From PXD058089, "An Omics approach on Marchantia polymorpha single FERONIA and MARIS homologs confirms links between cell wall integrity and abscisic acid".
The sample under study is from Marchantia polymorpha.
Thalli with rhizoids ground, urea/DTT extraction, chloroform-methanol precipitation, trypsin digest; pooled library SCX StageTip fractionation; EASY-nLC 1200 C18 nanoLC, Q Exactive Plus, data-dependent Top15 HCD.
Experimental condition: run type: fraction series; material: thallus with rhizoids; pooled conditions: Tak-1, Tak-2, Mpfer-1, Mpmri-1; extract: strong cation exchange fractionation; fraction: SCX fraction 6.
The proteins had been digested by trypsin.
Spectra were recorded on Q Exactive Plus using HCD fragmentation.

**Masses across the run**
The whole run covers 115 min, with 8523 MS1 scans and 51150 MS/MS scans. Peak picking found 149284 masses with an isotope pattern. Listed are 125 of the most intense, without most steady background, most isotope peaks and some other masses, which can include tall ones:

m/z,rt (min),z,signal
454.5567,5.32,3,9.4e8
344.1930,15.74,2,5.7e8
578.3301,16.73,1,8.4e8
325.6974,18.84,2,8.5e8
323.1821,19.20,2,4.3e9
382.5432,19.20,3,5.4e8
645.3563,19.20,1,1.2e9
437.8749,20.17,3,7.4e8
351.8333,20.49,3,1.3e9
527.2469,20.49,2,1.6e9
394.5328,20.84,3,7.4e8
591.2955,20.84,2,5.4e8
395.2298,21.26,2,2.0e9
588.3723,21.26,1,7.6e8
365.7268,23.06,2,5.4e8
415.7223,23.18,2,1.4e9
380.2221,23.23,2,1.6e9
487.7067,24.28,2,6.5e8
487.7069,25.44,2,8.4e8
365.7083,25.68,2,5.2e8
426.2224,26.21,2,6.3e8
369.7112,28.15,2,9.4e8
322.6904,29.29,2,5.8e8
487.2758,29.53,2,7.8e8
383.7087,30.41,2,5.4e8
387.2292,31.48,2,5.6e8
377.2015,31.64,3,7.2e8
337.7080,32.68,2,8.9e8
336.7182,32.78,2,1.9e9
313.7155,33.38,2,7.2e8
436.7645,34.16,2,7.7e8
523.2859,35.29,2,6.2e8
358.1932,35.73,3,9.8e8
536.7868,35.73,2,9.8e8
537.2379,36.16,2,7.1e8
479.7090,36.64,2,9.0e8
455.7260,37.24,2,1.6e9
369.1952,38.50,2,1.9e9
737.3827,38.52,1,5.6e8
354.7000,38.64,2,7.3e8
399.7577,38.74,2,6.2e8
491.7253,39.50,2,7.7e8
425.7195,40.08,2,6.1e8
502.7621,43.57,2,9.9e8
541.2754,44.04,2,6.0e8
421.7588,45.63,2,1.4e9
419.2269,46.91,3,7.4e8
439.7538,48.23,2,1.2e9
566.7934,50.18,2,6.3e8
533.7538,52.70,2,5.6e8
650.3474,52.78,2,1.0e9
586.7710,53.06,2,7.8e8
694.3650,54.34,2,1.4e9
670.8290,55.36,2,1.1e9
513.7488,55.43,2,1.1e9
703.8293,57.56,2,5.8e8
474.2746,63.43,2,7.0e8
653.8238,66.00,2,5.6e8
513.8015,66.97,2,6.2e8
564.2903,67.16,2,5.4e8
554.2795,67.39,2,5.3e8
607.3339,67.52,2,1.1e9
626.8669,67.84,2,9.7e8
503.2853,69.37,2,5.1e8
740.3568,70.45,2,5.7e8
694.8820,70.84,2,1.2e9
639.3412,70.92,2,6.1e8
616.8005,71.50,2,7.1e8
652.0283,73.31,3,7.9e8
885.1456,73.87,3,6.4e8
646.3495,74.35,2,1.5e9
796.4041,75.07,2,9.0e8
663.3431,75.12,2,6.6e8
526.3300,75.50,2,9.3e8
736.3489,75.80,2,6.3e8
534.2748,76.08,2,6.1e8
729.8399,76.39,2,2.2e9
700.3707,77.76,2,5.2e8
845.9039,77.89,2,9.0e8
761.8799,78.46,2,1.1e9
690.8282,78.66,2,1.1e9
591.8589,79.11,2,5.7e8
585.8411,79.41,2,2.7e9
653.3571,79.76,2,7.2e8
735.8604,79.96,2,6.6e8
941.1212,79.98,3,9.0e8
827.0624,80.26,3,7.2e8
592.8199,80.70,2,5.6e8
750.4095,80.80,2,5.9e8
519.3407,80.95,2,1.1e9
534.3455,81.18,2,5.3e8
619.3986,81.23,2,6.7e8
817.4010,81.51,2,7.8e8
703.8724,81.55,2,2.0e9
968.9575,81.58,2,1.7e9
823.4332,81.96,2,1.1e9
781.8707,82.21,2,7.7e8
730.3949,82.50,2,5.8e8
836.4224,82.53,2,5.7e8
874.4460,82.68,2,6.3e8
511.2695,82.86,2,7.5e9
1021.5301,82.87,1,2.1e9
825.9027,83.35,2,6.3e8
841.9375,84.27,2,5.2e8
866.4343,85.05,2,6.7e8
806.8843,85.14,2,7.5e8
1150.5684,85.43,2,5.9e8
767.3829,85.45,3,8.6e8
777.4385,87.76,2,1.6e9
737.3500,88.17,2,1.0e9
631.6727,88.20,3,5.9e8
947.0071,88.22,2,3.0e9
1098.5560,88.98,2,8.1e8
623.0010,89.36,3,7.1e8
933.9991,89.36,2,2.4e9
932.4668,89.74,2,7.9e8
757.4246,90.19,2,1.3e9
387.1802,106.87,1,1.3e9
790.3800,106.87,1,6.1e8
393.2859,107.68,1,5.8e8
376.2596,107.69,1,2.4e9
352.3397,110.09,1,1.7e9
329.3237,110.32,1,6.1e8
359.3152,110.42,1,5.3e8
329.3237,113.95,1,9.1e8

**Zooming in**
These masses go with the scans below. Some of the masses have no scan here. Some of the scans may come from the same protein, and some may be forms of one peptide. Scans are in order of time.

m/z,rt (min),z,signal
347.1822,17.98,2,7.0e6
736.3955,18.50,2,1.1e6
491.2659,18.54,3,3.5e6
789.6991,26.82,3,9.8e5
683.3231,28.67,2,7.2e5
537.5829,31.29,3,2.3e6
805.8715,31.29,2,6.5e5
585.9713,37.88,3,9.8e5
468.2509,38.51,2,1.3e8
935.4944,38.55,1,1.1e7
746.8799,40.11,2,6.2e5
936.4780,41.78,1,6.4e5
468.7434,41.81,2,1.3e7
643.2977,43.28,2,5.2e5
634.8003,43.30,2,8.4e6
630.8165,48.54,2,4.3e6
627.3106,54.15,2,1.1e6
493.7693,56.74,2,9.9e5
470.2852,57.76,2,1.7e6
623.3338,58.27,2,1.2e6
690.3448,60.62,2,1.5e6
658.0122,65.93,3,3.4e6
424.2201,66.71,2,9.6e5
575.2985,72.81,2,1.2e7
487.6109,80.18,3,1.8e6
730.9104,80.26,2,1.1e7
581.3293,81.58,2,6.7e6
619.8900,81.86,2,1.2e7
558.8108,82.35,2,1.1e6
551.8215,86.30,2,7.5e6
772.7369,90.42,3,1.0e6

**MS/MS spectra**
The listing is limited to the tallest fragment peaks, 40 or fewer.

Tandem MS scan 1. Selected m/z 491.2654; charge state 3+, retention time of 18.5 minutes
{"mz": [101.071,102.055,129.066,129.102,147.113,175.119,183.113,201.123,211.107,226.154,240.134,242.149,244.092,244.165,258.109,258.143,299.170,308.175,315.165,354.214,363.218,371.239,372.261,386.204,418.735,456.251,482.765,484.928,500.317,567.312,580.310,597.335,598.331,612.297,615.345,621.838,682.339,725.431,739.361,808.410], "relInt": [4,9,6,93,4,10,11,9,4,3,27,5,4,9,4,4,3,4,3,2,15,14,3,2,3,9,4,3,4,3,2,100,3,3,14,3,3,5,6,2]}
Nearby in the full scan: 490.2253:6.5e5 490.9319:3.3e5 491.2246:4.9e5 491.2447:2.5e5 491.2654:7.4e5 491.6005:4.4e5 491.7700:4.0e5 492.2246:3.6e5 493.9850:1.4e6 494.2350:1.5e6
Fragment ions:
597.335 → y5-H2O
129.102 → y1-H2O
240.134 → internal EK-H2O
615.345 → y5
244.165 → y2
102.055 → a1
201.123 → a2
739.361 → b7-H2O
242.149 → y4-NH3++
244.092 → internal DQ
258.143 → internal EK
308.175 → y5++
500.317 → y4
147.113 → y1
101.071 → imm. Q
211.107 → b2-H2O
226.154 → y2-H2O
484.928 → precursor-H2O+++
299.170 → y5-H2O++
621.838 → y11++
567.312 → b5-H2O
372.261 → y3
682.339 → b6-H2O
354.214 → internal QKP
Suggested sequence: EVEKVDGVDQKPK with an M+1 precursor - 99%
Protein: U1-type domain-containing protein (AXG93_2508s1100, A0A176WDE9)

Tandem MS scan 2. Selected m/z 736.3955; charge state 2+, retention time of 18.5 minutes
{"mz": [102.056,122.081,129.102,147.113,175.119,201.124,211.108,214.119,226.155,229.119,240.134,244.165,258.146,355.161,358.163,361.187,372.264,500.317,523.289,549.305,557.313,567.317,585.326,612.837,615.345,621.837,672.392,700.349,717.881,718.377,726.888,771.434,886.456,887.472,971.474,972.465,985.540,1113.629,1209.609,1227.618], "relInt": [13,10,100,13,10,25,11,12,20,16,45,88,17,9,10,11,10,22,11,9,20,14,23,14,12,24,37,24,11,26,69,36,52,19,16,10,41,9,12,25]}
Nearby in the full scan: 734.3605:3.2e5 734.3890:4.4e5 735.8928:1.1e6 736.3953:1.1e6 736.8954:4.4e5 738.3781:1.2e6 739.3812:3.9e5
Fragment ions:
129.102 → y1-H2O
244.165 → y2
726.888 → precursor-H2O++
886.456 → y8
240.134 → internal EK-H2O
985.540 → y9
771.434 → y7
201.124 → a2
1227.618 → b11
621.837 → y11++
700.349 → b6
585.326 → b5
500.317 → y4
226.155 → y2-H2O
557.313 → y10++
258.146 → internal EK
971.474 → b9
229.119 → b2
567.317 → b5-H2O
612.837 → y11-H2O++
102.056 → a1
147.113 → y1
615.345 → y5
1209.609 → b11-H2O
211.108 → b2-H2O
358.163 → b3
372.264 → y3
1113.629 → y10
Suggested sequence: EVEKVDGVDQKPK with an M+1 precursor - 99%
Protein: U1-type domain-containing protein (AXG93_2508s1100, A0A176WDE9)

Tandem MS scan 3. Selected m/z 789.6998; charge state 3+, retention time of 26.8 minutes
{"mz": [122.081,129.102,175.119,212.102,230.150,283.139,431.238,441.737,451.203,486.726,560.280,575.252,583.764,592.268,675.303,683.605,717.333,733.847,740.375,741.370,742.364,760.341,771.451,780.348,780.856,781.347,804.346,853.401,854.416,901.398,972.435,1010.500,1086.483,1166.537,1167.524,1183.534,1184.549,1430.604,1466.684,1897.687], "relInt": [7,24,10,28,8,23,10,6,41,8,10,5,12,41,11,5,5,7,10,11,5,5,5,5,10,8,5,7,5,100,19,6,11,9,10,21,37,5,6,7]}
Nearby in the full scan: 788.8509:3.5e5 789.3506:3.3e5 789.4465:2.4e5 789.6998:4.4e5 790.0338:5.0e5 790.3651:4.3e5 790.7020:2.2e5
Fragment ions:
901.398 → y7
451.203 → y7++
592.268 → y10++
1184.549 → b12
212.102 → internal PN
283.139 → internal PNA
1183.534 → y10
972.435 → y8
583.764 → b12-H2O++
675.303 → y5
1086.483 → y9
175.119 → y1
431.238 → y3
1167.524 → b12-NH3
560.280 → y4
1166.537 → b12-H2O
486.726 → y8++
230.150 → b2
733.847 → b15++
1466.684 → b15
1010.500 → b10
804.346 → y6
Suggested sequence: KTPAGPTNNESSPNAPEDEQQR - 99%
Protein: Uncharacterized protein (Mp_7g09100, A0AAF6BXN2)

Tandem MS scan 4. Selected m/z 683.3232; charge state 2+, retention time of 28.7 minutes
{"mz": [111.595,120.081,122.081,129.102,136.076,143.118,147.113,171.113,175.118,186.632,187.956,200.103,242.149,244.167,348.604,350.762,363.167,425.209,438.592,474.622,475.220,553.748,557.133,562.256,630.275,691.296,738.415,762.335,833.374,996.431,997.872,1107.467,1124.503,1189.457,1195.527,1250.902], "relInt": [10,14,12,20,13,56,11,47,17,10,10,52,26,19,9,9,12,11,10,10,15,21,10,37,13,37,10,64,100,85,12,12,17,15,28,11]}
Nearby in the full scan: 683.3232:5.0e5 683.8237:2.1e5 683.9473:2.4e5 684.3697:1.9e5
Fragment ions:
833.374 → y8
996.431 → y9
762.335 → y7
143.118 → a2
200.103 → internal AQ
171.113 → b2
562.256 → y5
691.296 → y6
1195.527 → y11
242.149 → b3
553.748 → y10-H2O++
175.118 → y1
1124.503 → y10
475.220 → y4
136.076 → imm. Y
363.167 → internal AQY
1107.467 → y10-NH3
Suggested sequence: AVAQYAAESGNER - 99%
Protein: DUF7880 domain-containing protein (AXG93_3163s1040, A0A176VSR7)

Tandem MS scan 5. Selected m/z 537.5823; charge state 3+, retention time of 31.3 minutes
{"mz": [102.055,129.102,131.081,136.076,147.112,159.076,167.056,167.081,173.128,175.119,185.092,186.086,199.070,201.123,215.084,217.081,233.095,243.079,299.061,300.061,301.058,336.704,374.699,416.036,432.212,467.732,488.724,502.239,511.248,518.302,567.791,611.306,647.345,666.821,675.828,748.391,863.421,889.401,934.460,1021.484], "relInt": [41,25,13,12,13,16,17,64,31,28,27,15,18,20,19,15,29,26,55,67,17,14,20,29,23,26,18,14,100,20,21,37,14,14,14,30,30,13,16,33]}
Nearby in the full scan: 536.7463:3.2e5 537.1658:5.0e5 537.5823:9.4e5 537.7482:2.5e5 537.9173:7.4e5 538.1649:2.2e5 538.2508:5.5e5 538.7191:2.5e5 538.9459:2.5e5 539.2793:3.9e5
Fragment ions:
511.248 → y9++
102.055 → a1
611.306 → y11++
1021.484 → y9
173.128 → internal SL-CO
748.391 → y6
863.421 → y7
233.095 → a2
175.119 → y1
467.732 → y8++
243.079 → b2-H2O
432.212 → y7++
567.791 → y10++
374.699 → y6++
201.123 → internal SL
518.302 → y4
199.070 → internal ES-H2O
159.076 → internal SA
934.460 → y8
217.081 → internal ES
647.345 → y5
666.821 → y12-H2O++
502.239 → y9-H2O++
675.828 → y12++
131.081 → internal SA-CO
Suggested sequence: EMESLSADTESQKR - 99%
Protein: Uncharacterized protein (Mp_7g09100, A0AAF6BXN2)

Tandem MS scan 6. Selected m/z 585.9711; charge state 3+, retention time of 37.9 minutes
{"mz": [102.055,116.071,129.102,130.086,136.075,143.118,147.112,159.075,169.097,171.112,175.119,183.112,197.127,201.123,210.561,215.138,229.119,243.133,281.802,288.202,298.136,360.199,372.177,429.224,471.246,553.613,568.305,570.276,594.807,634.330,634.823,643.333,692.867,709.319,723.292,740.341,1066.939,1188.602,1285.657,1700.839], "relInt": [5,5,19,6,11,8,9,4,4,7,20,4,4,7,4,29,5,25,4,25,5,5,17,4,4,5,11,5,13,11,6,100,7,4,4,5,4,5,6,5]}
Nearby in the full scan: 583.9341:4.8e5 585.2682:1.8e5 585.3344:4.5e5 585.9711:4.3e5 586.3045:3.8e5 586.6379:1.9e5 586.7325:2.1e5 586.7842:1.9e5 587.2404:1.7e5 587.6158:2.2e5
Fragment ions:
643.333 → y11++
215.138 → a2
243.133 → b2
129.102 → y1-H2O
372.177 → b3
594.807 → y10++
634.330 → y11-H2O++
147.112 → y1
692.867 → y12++
201.123 → internal EV-CO
1285.657 → y11
130.086 → y1-NH3
634.823 → y11-NH3++
1188.602 → y10
102.055 → imm. E
229.119 → internal EV
471.246 → b4
197.127 → internal VP
Suggested sequence: LEEVPPSEDLKDKEK - 90%
Protein: U1-type domain-containing protein (AXG93_2508s1100, A0A176WDE9)

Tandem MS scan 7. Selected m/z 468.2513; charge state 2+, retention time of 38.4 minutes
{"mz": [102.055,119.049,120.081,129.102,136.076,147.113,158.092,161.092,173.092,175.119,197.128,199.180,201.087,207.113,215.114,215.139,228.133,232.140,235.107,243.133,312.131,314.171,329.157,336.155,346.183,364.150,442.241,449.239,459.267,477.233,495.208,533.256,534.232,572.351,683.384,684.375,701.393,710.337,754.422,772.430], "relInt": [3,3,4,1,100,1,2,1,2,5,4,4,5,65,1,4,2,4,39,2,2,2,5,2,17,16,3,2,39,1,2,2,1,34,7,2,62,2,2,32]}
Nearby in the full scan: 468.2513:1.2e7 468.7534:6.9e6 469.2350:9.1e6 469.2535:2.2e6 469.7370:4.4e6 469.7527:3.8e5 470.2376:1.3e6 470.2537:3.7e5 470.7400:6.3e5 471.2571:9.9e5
Fragment ions:
136.076 → imm. Y
207.113 → a2
701.393 → y6
235.107 → b2
459.267 → y4
572.351 → y5
772.430 → y7
346.183 → y3
364.150 → b3
683.384 → y6-H2O
329.157 → y3-NH3
201.087 → internal AE
175.119 → y1
215.139 → internal EI-CO
232.140 → y2
102.055 → imm. E
442.241 → y4-NH3
243.133 → internal EI
173.092 → internal AE-CO
158.092 → y1-NH3
228.133 → internal IN
336.155 → a3
754.422 → y7-H2O
314.171 → internal AEI
449.239 → a4
215.114 → y2-NH3
477.233 → b4
Suggested sequence: YAEIINGR - 99%
Protein: Chlorophyll a-b binding protein, chloroplastic (AXG93_948s1250, A0A176VHT1)

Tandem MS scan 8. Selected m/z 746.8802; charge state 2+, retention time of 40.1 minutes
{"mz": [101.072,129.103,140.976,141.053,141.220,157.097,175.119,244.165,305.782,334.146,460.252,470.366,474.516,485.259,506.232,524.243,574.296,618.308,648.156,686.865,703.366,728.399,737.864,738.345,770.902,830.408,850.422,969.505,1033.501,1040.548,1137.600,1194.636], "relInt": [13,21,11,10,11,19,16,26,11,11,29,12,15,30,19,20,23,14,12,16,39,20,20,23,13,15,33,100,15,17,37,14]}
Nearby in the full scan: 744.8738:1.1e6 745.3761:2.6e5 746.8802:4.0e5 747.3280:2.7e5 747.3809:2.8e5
Fragment ions:
969.505 → y9
703.366 → y15++
1137.600 → y11
485.259 → y9++
460.252 → y4
574.296 → y5
524.243 → b7
737.864 → precursor-H2O++
157.097 → a2
506.232 → b7-H2O
1040.548 → y10
175.119 → y1
1033.501 → b12
1194.636 → y12
101.072 → imm. Q
Suggested sequence: SPGGGPAPGQLNPSTR - 99%
Protein: Non-specific serine/threonine protein kinase (Mp_5g23620, A0AAF6BLJ2)

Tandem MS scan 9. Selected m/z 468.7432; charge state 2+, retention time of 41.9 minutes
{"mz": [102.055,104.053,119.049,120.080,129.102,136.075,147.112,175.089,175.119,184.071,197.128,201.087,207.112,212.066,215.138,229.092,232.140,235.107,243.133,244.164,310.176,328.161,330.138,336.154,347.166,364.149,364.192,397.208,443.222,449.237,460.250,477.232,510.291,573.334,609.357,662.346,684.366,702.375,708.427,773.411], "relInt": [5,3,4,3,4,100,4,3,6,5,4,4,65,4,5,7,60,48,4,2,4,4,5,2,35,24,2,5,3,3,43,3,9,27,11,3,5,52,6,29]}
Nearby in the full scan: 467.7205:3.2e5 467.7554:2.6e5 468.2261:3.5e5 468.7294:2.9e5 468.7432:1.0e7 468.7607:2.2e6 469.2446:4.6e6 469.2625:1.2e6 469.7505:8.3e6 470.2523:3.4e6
Against scan 7, this peptide measures about 0.98 Da heavier. The peaks in common include that scan's b2, b3, b4, y1 and y2. Shifted by that mass: that scan's y3 to 347.166, y4 to 460.250, y5 to 573.334, y6 to 702.375, y7 to 773.411.
Fragment ions:
136.075 → imm. Y
207.112 → a2
232.140 → y2
702.375 → y6
235.107 → b2
460.250 → y4
347.166 → y3
773.411 → y7
573.334 → y5
364.149 → b3
175.119 → y1
684.366 → y6-H2O
330.138 → y3-NH3
102.055 → imm. E
215.138 → internal EI-CO
201.087 → internal AE
243.133 → internal EI
449.237 → a4
443.222 → y4-NH3
477.232 → b4
336.154 → a3
Suggested sequence: YAEIIN[Deamidated]GR - 99%
Protein: Chlorophyll a-b binding protein, chloroplastic (AXG93_948s1250, A0A176VHT1)

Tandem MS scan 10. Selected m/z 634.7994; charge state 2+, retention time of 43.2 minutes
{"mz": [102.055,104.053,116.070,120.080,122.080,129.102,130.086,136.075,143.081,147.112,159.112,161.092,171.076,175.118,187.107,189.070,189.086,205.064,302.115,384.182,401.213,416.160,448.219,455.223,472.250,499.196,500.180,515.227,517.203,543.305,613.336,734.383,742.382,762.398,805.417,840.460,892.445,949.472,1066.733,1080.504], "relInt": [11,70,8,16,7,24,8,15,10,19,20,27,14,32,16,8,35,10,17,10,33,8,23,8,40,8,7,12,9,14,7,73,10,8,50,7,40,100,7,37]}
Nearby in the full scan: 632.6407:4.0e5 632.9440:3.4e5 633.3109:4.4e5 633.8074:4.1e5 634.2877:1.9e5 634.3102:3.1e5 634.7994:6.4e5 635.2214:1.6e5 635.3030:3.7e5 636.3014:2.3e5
Fragment ions:
949.472 → y9
734.383 → y6
104.053 → imm. M
805.417 → y7
892.445 → y8
472.250 → y4
1080.504 → y10
189.086 → b2
401.213 → y3
175.118 → y1
161.092 → a2
302.115 → b3-H2O
136.075 → imm. Y
171.076 → b2-H2O
102.055 → imm. E
384.182 → y3-NH3
517.203 → b6-H2O
189.070 → internal MG
455.223 → y4-NH3
Suggested sequence: TSMGSAVYAPER - 99%
Protein: MHD domain-containing protein (AXG93_4368s1540, A0A176VY07)

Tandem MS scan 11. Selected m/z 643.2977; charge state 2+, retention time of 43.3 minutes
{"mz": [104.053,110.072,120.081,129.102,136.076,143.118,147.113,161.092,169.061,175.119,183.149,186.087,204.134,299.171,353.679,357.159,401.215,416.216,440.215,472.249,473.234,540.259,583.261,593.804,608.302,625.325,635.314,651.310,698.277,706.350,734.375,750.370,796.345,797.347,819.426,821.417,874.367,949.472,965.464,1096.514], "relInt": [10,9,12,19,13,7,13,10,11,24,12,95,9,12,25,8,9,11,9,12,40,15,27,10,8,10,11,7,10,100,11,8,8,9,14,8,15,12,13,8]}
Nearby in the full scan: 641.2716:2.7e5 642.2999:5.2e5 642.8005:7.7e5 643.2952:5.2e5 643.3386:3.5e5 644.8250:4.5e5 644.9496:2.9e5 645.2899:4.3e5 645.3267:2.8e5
Fragment ions:
583.261 → y11-H2O++
175.119 → y1
136.076 → imm. Y
949.472 → y9
472.249 → y4
635.314 → y5
734.375 → y6
161.092 → a2
104.053 → imm. M
401.215 → y3
1096.514 → y10
Suggested sequence: TSM[Oxidation]GSAVYAPER with an M+1 precursor - 98%
Protein: MHD domain-containing protein (AXG93_4368s1540, A0A176VY07)

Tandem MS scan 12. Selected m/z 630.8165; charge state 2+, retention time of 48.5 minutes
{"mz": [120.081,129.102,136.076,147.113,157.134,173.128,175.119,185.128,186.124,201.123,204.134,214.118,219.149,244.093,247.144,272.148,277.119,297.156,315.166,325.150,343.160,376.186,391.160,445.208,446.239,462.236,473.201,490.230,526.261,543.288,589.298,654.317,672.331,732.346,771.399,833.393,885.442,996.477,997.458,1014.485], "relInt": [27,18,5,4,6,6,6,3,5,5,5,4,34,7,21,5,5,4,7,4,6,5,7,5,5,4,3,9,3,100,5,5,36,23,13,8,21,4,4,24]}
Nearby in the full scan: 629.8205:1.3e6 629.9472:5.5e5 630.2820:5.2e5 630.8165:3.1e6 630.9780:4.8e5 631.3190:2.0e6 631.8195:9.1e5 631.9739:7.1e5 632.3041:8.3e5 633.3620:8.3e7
Fragment ions:
543.288 → y5
672.331 → y6
219.149 → a2
120.081 → imm. F
1014.485 → y9
885.442 → y8
247.144 → b2
771.399 → y7
490.230 → b4
244.093 → internal EN
391.160 → internal FEN
175.119 → y1
343.160 → internal ENV
277.119 → internal FE
376.186 → b3
186.124 → internal NV-CO
589.298 → b5
272.148 → y5++
654.317 → y6-H2O
446.239 → y4
214.118 → internal NV
997.458 → y9-NH3
325.150 → internal ENV-H2O
462.236 → a4
996.477 → y9-H2O
526.261 → y5-NH3
473.201 → b4-NH3
Suggested sequence: VFENVEPPSSR - 99%
Protein: Large ribosomal subunit protein uL4m (AXG93_3348s1010, A0A176VNE9)

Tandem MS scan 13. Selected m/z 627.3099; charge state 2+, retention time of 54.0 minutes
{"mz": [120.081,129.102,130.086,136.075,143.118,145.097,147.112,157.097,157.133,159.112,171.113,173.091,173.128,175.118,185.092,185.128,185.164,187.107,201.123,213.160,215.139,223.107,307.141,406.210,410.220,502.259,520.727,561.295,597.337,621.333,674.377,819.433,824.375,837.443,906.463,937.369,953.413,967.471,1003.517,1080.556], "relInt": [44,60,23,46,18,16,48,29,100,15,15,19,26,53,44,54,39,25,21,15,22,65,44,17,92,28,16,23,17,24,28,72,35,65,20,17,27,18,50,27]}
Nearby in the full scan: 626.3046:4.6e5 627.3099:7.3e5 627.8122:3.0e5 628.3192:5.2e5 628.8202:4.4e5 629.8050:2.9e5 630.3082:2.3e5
Fragment ions:
410.220 → y7++
819.433 → y7
223.107 → a2
175.118 → y1
1003.517 → y9
136.075 → imm. Y
502.259 → y9++
621.333 → y5
906.463 → y8
Suggested sequence: SYPSPTYSVPR - 80%
Protein: Uncharacterized protein (Mp_7g09100, A0AAF6BXN2), if the peptide is right

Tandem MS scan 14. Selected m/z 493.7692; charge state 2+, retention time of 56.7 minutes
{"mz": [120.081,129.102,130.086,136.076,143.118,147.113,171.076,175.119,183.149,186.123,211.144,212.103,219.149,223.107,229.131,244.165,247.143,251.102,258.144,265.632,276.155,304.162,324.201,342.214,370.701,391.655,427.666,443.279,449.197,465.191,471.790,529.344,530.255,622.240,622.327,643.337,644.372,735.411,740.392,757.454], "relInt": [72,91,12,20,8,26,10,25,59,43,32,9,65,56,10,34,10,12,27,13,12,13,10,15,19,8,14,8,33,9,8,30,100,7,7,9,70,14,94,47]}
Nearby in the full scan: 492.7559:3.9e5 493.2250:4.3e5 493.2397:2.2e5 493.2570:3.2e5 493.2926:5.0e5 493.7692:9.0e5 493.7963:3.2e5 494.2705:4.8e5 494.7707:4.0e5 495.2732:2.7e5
Fragment ions:
530.255 → y4
740.392 → y6
120.081 → imm. F
219.149 → a2
175.119 → y1
370.701 → y6++
304.162 → y2
265.632 → y4++
247.143 → b2
229.131 → b2-H2O
643.337 → y5
Suggested sequence: FVPLPEER - 95%
Protein: Non-specific serine/threonine protein kinase (Mp_5g23620, A0AAF6BLJ2)

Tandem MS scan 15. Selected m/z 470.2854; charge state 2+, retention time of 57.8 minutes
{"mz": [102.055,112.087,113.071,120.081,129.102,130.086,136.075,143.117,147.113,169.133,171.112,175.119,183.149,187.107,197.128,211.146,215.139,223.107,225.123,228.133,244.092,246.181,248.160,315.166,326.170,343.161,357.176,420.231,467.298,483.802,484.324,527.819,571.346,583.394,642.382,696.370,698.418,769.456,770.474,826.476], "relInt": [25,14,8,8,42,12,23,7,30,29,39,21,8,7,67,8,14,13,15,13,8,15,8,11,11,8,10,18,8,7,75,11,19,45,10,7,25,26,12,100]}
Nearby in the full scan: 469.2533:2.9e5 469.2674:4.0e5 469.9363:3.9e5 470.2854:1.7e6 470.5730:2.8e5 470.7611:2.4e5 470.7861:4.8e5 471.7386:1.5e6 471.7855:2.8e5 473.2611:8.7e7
Fragment ions:
826.476 → y8
484.324 → y4
197.128 → internal VP
583.394 → y5
171.112 → b2
169.133 → internal VP-CO
769.456 → y7
698.418 → y6
175.119 → y1
112.087 → imm. R-NH3
357.176 → b4
244.092 → internal GAD
211.146 → internal PI
343.161 → internal GADV
183.149 → internal PI-CO
467.298 → y4-NH3
143.117 → a2
Suggested sequence: IGADVPIVR - 99%
Protein: Non-specific serine/threonine protein kinase (Mp_5g23620, A0AAF6BLJ2)

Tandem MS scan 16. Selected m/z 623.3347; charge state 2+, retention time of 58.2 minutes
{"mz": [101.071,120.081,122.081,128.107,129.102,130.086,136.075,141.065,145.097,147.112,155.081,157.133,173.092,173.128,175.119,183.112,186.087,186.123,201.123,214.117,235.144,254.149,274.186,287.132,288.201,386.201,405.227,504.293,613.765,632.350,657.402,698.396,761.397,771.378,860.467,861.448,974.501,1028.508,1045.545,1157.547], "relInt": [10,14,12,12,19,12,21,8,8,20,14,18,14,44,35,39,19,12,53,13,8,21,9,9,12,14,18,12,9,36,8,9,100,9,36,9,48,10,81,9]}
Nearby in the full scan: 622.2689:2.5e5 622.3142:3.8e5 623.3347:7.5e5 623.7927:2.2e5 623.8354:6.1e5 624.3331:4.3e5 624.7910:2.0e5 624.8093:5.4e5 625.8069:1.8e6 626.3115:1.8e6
Fragment ions:
761.397 → y6
1045.545 → y9
201.123 → b2
974.501 → y8
173.128 → a2
183.112 → b2-H2O
632.350 → y5
860.467 → y7
175.119 → y1
254.149 → b3-H2O
186.087 → internal AN
405.227 → y3
386.201 → b4
155.081 → internal TA-H2O
173.092 → internal TA
214.117 → internal NV
504.293 → y4
186.123 → internal NV-CO
101.071 → imm. Q
1028.508 → y9-NH3
287.132 → internal TAN
274.186 → y2
145.097 → internal TA-CO
Suggested sequence: VTANVEQVMVR - 99%
Protein: Non-specific serine/threonine protein kinase (Mp_5g23620, A0AAF6BLJ2)

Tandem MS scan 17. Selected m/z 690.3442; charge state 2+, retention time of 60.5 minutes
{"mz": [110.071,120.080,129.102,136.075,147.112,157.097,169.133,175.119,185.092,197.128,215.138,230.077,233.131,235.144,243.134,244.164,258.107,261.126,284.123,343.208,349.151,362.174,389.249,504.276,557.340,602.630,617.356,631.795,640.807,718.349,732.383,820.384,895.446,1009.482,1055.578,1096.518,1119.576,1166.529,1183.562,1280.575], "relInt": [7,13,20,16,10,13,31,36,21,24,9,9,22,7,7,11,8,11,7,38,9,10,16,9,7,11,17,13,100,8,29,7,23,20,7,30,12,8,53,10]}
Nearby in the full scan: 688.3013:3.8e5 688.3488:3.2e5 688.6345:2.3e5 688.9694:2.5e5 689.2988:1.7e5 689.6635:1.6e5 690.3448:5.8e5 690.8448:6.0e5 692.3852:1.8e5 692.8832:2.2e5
Fragment ions:
640.807 → y11++
1183.562 → y10
175.119 → y1
169.133 → a2
1096.518 → y9
732.383 → y6
197.128 → b2
895.446 → y7
185.092 → internal PS
1009.482 → y8
617.356 → y5
136.075 → imm. Y
389.249 → y3
157.097 → internal PS-CO
631.795 → y11-H2O++
215.138 → internal TI
504.276 → y4
1166.529 → y10-NH3
Suggested sequence: VPSSNYDLDTIR - 99%
Protein: Uncharacterized protein (Mp_7g09100, A0AAF6BXN2)

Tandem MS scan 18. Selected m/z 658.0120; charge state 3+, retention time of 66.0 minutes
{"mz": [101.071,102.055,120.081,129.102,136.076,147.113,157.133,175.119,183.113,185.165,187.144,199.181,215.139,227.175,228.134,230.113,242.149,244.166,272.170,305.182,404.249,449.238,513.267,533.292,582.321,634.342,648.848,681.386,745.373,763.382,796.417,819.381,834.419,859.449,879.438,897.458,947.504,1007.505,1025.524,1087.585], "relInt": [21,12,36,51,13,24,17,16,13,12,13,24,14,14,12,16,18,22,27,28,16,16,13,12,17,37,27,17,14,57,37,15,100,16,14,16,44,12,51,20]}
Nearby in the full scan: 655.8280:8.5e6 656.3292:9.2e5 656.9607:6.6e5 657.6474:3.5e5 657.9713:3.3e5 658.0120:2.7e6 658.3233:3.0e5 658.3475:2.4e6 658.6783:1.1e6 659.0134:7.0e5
Fragment ions:
834.419 → y8
763.382 → y7
129.102 → y1-H2O
1025.524 → b10
947.504 → y9
796.417 → b8
634.342 → y6
305.182 → y3
147.113 → y1
101.071 → imm. Q
242.149 → internal QL
681.386 → b7
582.321 → b6
449.238 → b9++
230.113 → internal TQ
404.249 → y4
897.458 → b9
745.373 → y7-H2O
513.267 → b10++
533.292 → y5
102.055 → imm. E
1007.505 → b10-H2O
Suggested sequence: KLAGPDVDTQLAETEVSAK - 99%
Protein: Ribosome biogenesis protein WDR12 homolog (AXG93_1944s1030, A0A176VE62)

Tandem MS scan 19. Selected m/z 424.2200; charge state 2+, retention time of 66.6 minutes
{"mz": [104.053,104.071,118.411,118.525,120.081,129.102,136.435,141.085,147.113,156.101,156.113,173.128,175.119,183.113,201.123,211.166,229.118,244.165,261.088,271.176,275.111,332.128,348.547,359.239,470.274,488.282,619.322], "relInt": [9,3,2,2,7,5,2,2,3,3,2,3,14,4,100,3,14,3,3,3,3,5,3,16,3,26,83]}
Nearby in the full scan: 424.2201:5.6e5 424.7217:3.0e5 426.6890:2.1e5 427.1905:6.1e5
Fragment ions:
201.123 → a2
619.322 → y5
488.282 → y4
359.239 → y3
175.119 → y1
229.118 → b2
104.053 → imm. M
332.128 → internal MEA
261.088 → internal ME
470.274 → y4-H2O
271.176 → y2-NH3
Suggested sequence: DIMEALR - 95%
Protein: Non-specific serine/threonine protein kinase (Mp_5g23620, A0AAF6BLJ2)

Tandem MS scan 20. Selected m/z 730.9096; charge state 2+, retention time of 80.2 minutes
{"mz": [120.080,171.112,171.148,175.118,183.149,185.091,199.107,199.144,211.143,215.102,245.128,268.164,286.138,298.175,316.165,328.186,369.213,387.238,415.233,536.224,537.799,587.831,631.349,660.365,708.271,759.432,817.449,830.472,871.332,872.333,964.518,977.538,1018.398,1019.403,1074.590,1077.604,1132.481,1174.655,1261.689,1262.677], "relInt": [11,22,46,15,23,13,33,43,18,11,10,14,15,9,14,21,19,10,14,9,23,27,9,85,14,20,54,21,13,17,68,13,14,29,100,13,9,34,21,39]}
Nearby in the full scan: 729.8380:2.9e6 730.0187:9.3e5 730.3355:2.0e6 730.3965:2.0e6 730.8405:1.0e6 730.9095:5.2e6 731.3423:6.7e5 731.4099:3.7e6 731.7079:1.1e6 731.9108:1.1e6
Fragment ions:
1074.590 → y10
660.365 → y6
171.148 → a2
199.144 → b2
1262.677 → y12
199.107 → internal TP
537.799 → y10++
171.112 → internal AV
830.472 → y8
759.432 → y7
369.213 → b4-H2O
175.118 → y1
286.138 → internal STP
268.164 → b3-H2O
415.233 → internal PFAV
316.165 → internal PFA
977.538 → y9
185.091 → internal PS
120.080 → imm. F
245.128 → internal PF
Suggested sequence: VVSTPFAVPSSLTR - 99%
Protein: Ribosome biogenesis protein WDR12 homolog (AXG93_1944s1030, A0A176VE62)

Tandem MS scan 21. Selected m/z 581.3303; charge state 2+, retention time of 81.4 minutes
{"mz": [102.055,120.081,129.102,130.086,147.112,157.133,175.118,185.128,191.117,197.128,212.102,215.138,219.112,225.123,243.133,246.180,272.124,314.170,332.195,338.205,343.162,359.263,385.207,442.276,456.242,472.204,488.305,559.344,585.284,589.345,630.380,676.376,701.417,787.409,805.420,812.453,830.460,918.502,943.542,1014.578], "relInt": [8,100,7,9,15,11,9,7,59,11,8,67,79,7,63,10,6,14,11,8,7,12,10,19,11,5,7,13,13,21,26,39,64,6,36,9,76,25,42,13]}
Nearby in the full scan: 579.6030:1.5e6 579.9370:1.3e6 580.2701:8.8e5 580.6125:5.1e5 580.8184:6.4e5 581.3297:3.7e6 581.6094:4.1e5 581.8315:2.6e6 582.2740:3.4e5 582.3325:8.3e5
Fragment ions:
120.081 → imm. F
219.112 → b2
830.460 → y8
215.138 → internal IE-CO
701.417 → y7
243.133 → internal IE
191.117 → a2
943.542 → y9
630.380 → y6
147.112 → y1
314.170 → internal AIE
1014.578 → y10
559.344 → y5
359.263 → y3
157.133 → internal AI-CO
332.195 → b3
385.207 → internal AIEA
246.180 → y2
812.453 → y8-H2O
130.086 → y1-NH3
102.055 → imm. E
185.128 → internal AI
488.305 → y4
225.123 → internal IE-H2O
129.102 → y1-H2O
343.162 → internal EAAA
272.124 → internal EAA
Suggested sequence: FAIEAAAELVK - 99%
Protein: Thioredoxin domain-containing protein (AXG93_1862s1200, A0A176W924)

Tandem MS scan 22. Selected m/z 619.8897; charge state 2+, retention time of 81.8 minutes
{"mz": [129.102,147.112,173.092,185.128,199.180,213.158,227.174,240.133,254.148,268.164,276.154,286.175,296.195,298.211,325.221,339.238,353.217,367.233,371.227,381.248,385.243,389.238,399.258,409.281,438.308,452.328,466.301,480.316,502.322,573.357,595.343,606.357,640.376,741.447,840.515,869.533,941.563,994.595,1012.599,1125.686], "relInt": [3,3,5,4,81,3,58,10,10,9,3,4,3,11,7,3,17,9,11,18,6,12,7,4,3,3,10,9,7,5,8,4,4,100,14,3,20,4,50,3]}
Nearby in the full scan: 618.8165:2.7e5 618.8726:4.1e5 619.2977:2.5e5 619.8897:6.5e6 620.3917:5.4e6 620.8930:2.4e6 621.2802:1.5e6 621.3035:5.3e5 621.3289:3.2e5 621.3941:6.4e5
Fragment ions:
741.447 → y7
199.180 → a2
227.174 → b2
1012.599 → y10
941.563 → y9
381.248 → b4-H2O
353.217 → internal PAAI
840.515 → y8
389.238 → y3
371.227 → y7++
298.211 → b3
240.133 → internal PAA
466.301 → internal PAAIL
268.164 → internal VPA
480.316 → b5-H2O
595.343 → internal PAAILE
399.258 → b4
502.322 → y4
385.243 → internal LATV
573.357 → y5
173.092 → internal AT
994.595 → y10-H2O
286.175 → internal LAT
185.128 → internal LA
147.112 → y1
129.102 → y1-H2O
276.154 → y2
1125.686 → y11
Suggested sequence: LLATVPAAILEK - 99%
Protein: DUF7880 domain-containing protein (AXG93_3163s1040, A0A176VSR7)

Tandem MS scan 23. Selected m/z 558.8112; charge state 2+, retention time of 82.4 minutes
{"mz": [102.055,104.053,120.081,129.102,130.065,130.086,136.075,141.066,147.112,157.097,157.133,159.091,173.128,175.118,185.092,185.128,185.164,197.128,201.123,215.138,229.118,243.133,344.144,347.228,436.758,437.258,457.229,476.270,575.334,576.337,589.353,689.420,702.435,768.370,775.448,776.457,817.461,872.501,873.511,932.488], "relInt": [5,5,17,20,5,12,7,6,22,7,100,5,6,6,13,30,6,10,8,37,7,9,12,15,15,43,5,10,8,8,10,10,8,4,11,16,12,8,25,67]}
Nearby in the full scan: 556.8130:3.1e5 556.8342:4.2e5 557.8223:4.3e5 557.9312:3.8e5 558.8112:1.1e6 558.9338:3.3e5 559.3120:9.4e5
Fragment ions:
157.133 → a2
932.488 → y8
215.138 → internal IE-CO
185.128 → b2
147.112 → y1
129.102 → y1-H2O
347.228 → y3
130.086 → y1-NH3
344.144 → internal IDD
817.461 → y7
589.353 → y5
476.270 → y4
243.133 → internal IE
702.435 → y6
201.123 → internal SI
229.118 → internal ID
173.128 → internal SI-CO
457.229 → internal IDDL
102.055 → imm. E
Suggested sequence: AIDDLIESIK - 99%
Protein: Glycosyltransferase (AXG93_1052s1390, A0A176VWQ7)

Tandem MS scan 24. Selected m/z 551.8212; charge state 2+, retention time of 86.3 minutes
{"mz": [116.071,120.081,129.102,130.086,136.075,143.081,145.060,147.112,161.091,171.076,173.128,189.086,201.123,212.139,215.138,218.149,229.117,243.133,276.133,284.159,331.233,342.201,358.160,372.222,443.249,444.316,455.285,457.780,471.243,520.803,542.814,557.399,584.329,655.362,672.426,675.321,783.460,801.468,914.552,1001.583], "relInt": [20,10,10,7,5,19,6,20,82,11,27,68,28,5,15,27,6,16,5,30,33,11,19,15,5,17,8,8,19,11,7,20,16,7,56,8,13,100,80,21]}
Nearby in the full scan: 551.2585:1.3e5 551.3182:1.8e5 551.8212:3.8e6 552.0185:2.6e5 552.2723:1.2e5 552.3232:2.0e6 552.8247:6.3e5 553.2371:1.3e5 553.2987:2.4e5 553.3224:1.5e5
Fragment ions:
801.468 → y7
161.091 → a2
914.552 → y8
189.086 → b2
672.426 → y6
331.233 → y3
284.159 → b3-H2O
201.123 → y2-NH3
218.149 → y2
1001.583 → y9
147.112 → y1
557.399 → y5
471.243 → internal LEDL
358.160 → internal LED
444.316 → y4
243.133 → internal LE
215.138 → internal LE-CO
783.460 → y7-H2O
171.076 → b2-H2O
342.201 → internal DLL
129.102 → y1-H2O
457.780 → y8++
455.285 → internal DLLL
542.814 → precursor-H2O++
130.086 → y1-NH3
229.117 → internal DL
Suggested sequence: TSLEDLLLAK - 99%
Protein: Ribosome biogenesis protein WDR12 homolog (AXG93_1944s1030, A0A176VE62)

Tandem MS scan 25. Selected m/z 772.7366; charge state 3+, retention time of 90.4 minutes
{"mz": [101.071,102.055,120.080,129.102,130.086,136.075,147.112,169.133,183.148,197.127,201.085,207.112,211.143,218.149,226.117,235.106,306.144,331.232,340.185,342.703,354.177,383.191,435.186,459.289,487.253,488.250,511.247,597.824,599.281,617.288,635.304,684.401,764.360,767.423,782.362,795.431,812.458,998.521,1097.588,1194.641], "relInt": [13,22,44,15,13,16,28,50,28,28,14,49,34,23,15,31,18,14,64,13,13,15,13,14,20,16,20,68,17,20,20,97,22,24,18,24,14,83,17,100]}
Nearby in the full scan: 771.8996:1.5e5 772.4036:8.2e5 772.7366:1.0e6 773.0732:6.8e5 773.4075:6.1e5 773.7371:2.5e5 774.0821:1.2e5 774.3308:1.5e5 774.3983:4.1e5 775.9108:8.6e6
Fragment ions:
1194.641 → y11
684.401 → y6
998.521 → y9
597.824 → y11++
340.185 → internal PLE
169.133 → internal PV-CO
207.112 → a2
120.080 → imm. F
211.143 → internal PL
235.106 → b2
147.112 → y1
197.127 → internal PV
183.148 → internal PL-CO
795.431 → y7-NH3
218.149 → y2
764.360 → b7-H2O
102.055 → imm. E
511.247 → internal PVGEQ
635.304 → b6
617.288 → b6-H2O
487.253 → internal FPLE
306.144 → b3
782.362 → b7
1097.588 → y10
226.117 → internal QP
129.102 → y1-H2O
383.191 → internal EPVG
201.085 → internal AE
331.232 → y3
459.289 → y4
812.458 → y7
354.177 → internal QPQ
101.071 → imm. Q
342.703 → y6++
130.086 → y1-NH3
435.186 → b4
Suggested sequence: SFAESLFPLEPVGEQPQQLAK with an M+1 precursor - 99%
Protein: Aminotransferase class V domain-containing protein (Mp_7g01070, A0AAF6BUX9)

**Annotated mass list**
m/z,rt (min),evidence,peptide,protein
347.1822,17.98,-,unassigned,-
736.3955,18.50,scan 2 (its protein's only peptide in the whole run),EVEKVDGVDQKPK with an M+1 precursor,U1-type domain-containing protein (A0A176WDE9) (rests on one peptide)
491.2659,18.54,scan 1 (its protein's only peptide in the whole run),EVEKVDGVDQKPK with an M+1 precursor,U1-type domain-containing protein (A0A176WDE9) (rests on one peptide)
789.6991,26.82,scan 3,KTPAGPTNNESSPNAPEDEQQR,Uncharacterized protein (A0AAF6BXN2)
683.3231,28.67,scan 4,AVAQYAAESGNER,DUF7880 domain-containing protein (A0A176VSR7)
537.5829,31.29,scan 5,EMESLSADTESQKR,Uncharacterized protein (A0AAF6BXN2)
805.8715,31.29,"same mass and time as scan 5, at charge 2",EMESLSADTESQKR,Uncharacterized protein (A0AAF6BXN2)
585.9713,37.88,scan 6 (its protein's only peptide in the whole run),LEEVPPSEDLKDKEK,U1-type domain-containing protein (A0A176WDE9) (rests on one peptide)
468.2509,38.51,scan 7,YAEIINGR,"Chlorophyll a-b binding protein, chloroplastic (A0A176VHT1)"
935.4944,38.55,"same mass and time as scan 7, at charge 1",YAEIINGR,"Chlorophyll a-b binding protein, chloroplastic (A0A176VHT1)"
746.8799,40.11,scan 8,SPGGGPAPGQLNPSTR,Non-specific serine/threonine protein kinase (A0AAF6BLJ2)
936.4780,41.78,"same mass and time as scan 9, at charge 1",YAEIIN[Deamidated]GR,"Chlorophyll a-b binding protein, chloroplastic (A0A176VHT1)"
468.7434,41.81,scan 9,YAEIIN[Deamidated]GR,"Chlorophyll a-b binding protein, chloroplastic (A0A176VHT1)"
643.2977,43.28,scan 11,TSM[Oxidation]GSAVYAPER with an M+1 precursor,MHD domain-containing protein (A0A176VY07)
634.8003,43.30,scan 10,TSMGSAVYAPER,MHD domain-containing protein (A0A176VY07)
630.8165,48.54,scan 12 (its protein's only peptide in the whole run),VFENVEPPSSR,Large ribosomal subunit protein uL4m (A0A176VNE9) (rests on one peptide)
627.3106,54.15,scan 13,SYPSPTYSVPR (uncertain),"Uncharacterized protein (A0AAF6BXN2), if the peptide is right"
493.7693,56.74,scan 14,FVPLPEER,Non-specific serine/threonine protein kinase (A0AAF6BLJ2)
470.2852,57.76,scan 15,IGADVPIVR,Non-specific serine/threonine protein kinase (A0AAF6BLJ2)
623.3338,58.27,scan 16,VTANVEQVMVR,Non-specific serine/threonine protein kinase (A0AAF6BLJ2)
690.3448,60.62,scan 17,VPSSNYDLDTIR,Uncharacterized protein (A0AAF6BXN2)
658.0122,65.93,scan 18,KLAGPDVDTQLAETEVSAK,Ribosome biogenesis protein WDR12 homolog (A0A176VE62)
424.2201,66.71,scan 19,DIMEALR,Non-specific serine/threonine protein kinase (A0AAF6BLJ2)
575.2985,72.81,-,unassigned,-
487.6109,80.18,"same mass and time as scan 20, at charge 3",VVSTPFAVPSSLTR,Ribosome biogenesis protein WDR12 homolog (A0A176VE62)
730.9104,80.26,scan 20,VVSTPFAVPSSLTR,Ribosome biogenesis protein WDR12 homolog (A0A176VE62)
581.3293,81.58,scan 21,FAIEAAAELVK,Thioredoxin domain-containing protein (A0A176W924)
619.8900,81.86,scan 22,LLATVPAAILEK,DUF7880 domain-containing protein (A0A176VSR7)
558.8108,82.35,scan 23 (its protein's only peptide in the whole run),AIDDLIESIK,Glycosyltransferase (A0A176VWQ7) (rests on one peptide)
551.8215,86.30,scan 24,TSLEDLLLAK,Ribosome biogenesis protein WDR12 homolog (A0A176VE62)
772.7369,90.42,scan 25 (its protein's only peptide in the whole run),SFAESLFPLEPVGEQPQQLAK with an M+1 precursor,Aminotransferase class V domain-containing protein (A0AAF6BUX9) (rests on one peptide)

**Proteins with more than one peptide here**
- Scans 1, 2 and 6: 2 peptides of U1-type domain-containing protein (AXG93_2508s1100, A0A176WDE9). These scans cover residues 240-267 of its 407 residues.
- Scans 3, 5 and 17: 3 peptides of Uncharacterized protein (Mp_7g09100, A0AAF6BXN2). These scans cover residues 61-82, 155-166 and 653-666 of its 947 residues. Scan 13 may belong here too.
- Scans 4 and 22: 2 peptides of DUF7880 domain-containing protein (AXG93_3163s1040, A0A176VSR7). These scans cover residues 182-194 and 242-253 of its 265 residues.
- Scans 8, 14, 15, 16 and 19: 5 peptides of Non-specific serine/threonine protein kinase (Mp_5g23620, A0AAF6BLJ2). These scans cover residues 182-197, 3432-3438, 3459-3466, 3606-3614 and 3916-3926 of its 3977 residues.
- Scans 18, 20 and 24: 3 peptides of Ribosome biogenesis protein WDR12 homolog (AXG93_1944s1030, A0A176VE62). These scans cover residues 31-44, 74-83 and 270-288 of its 457 residues.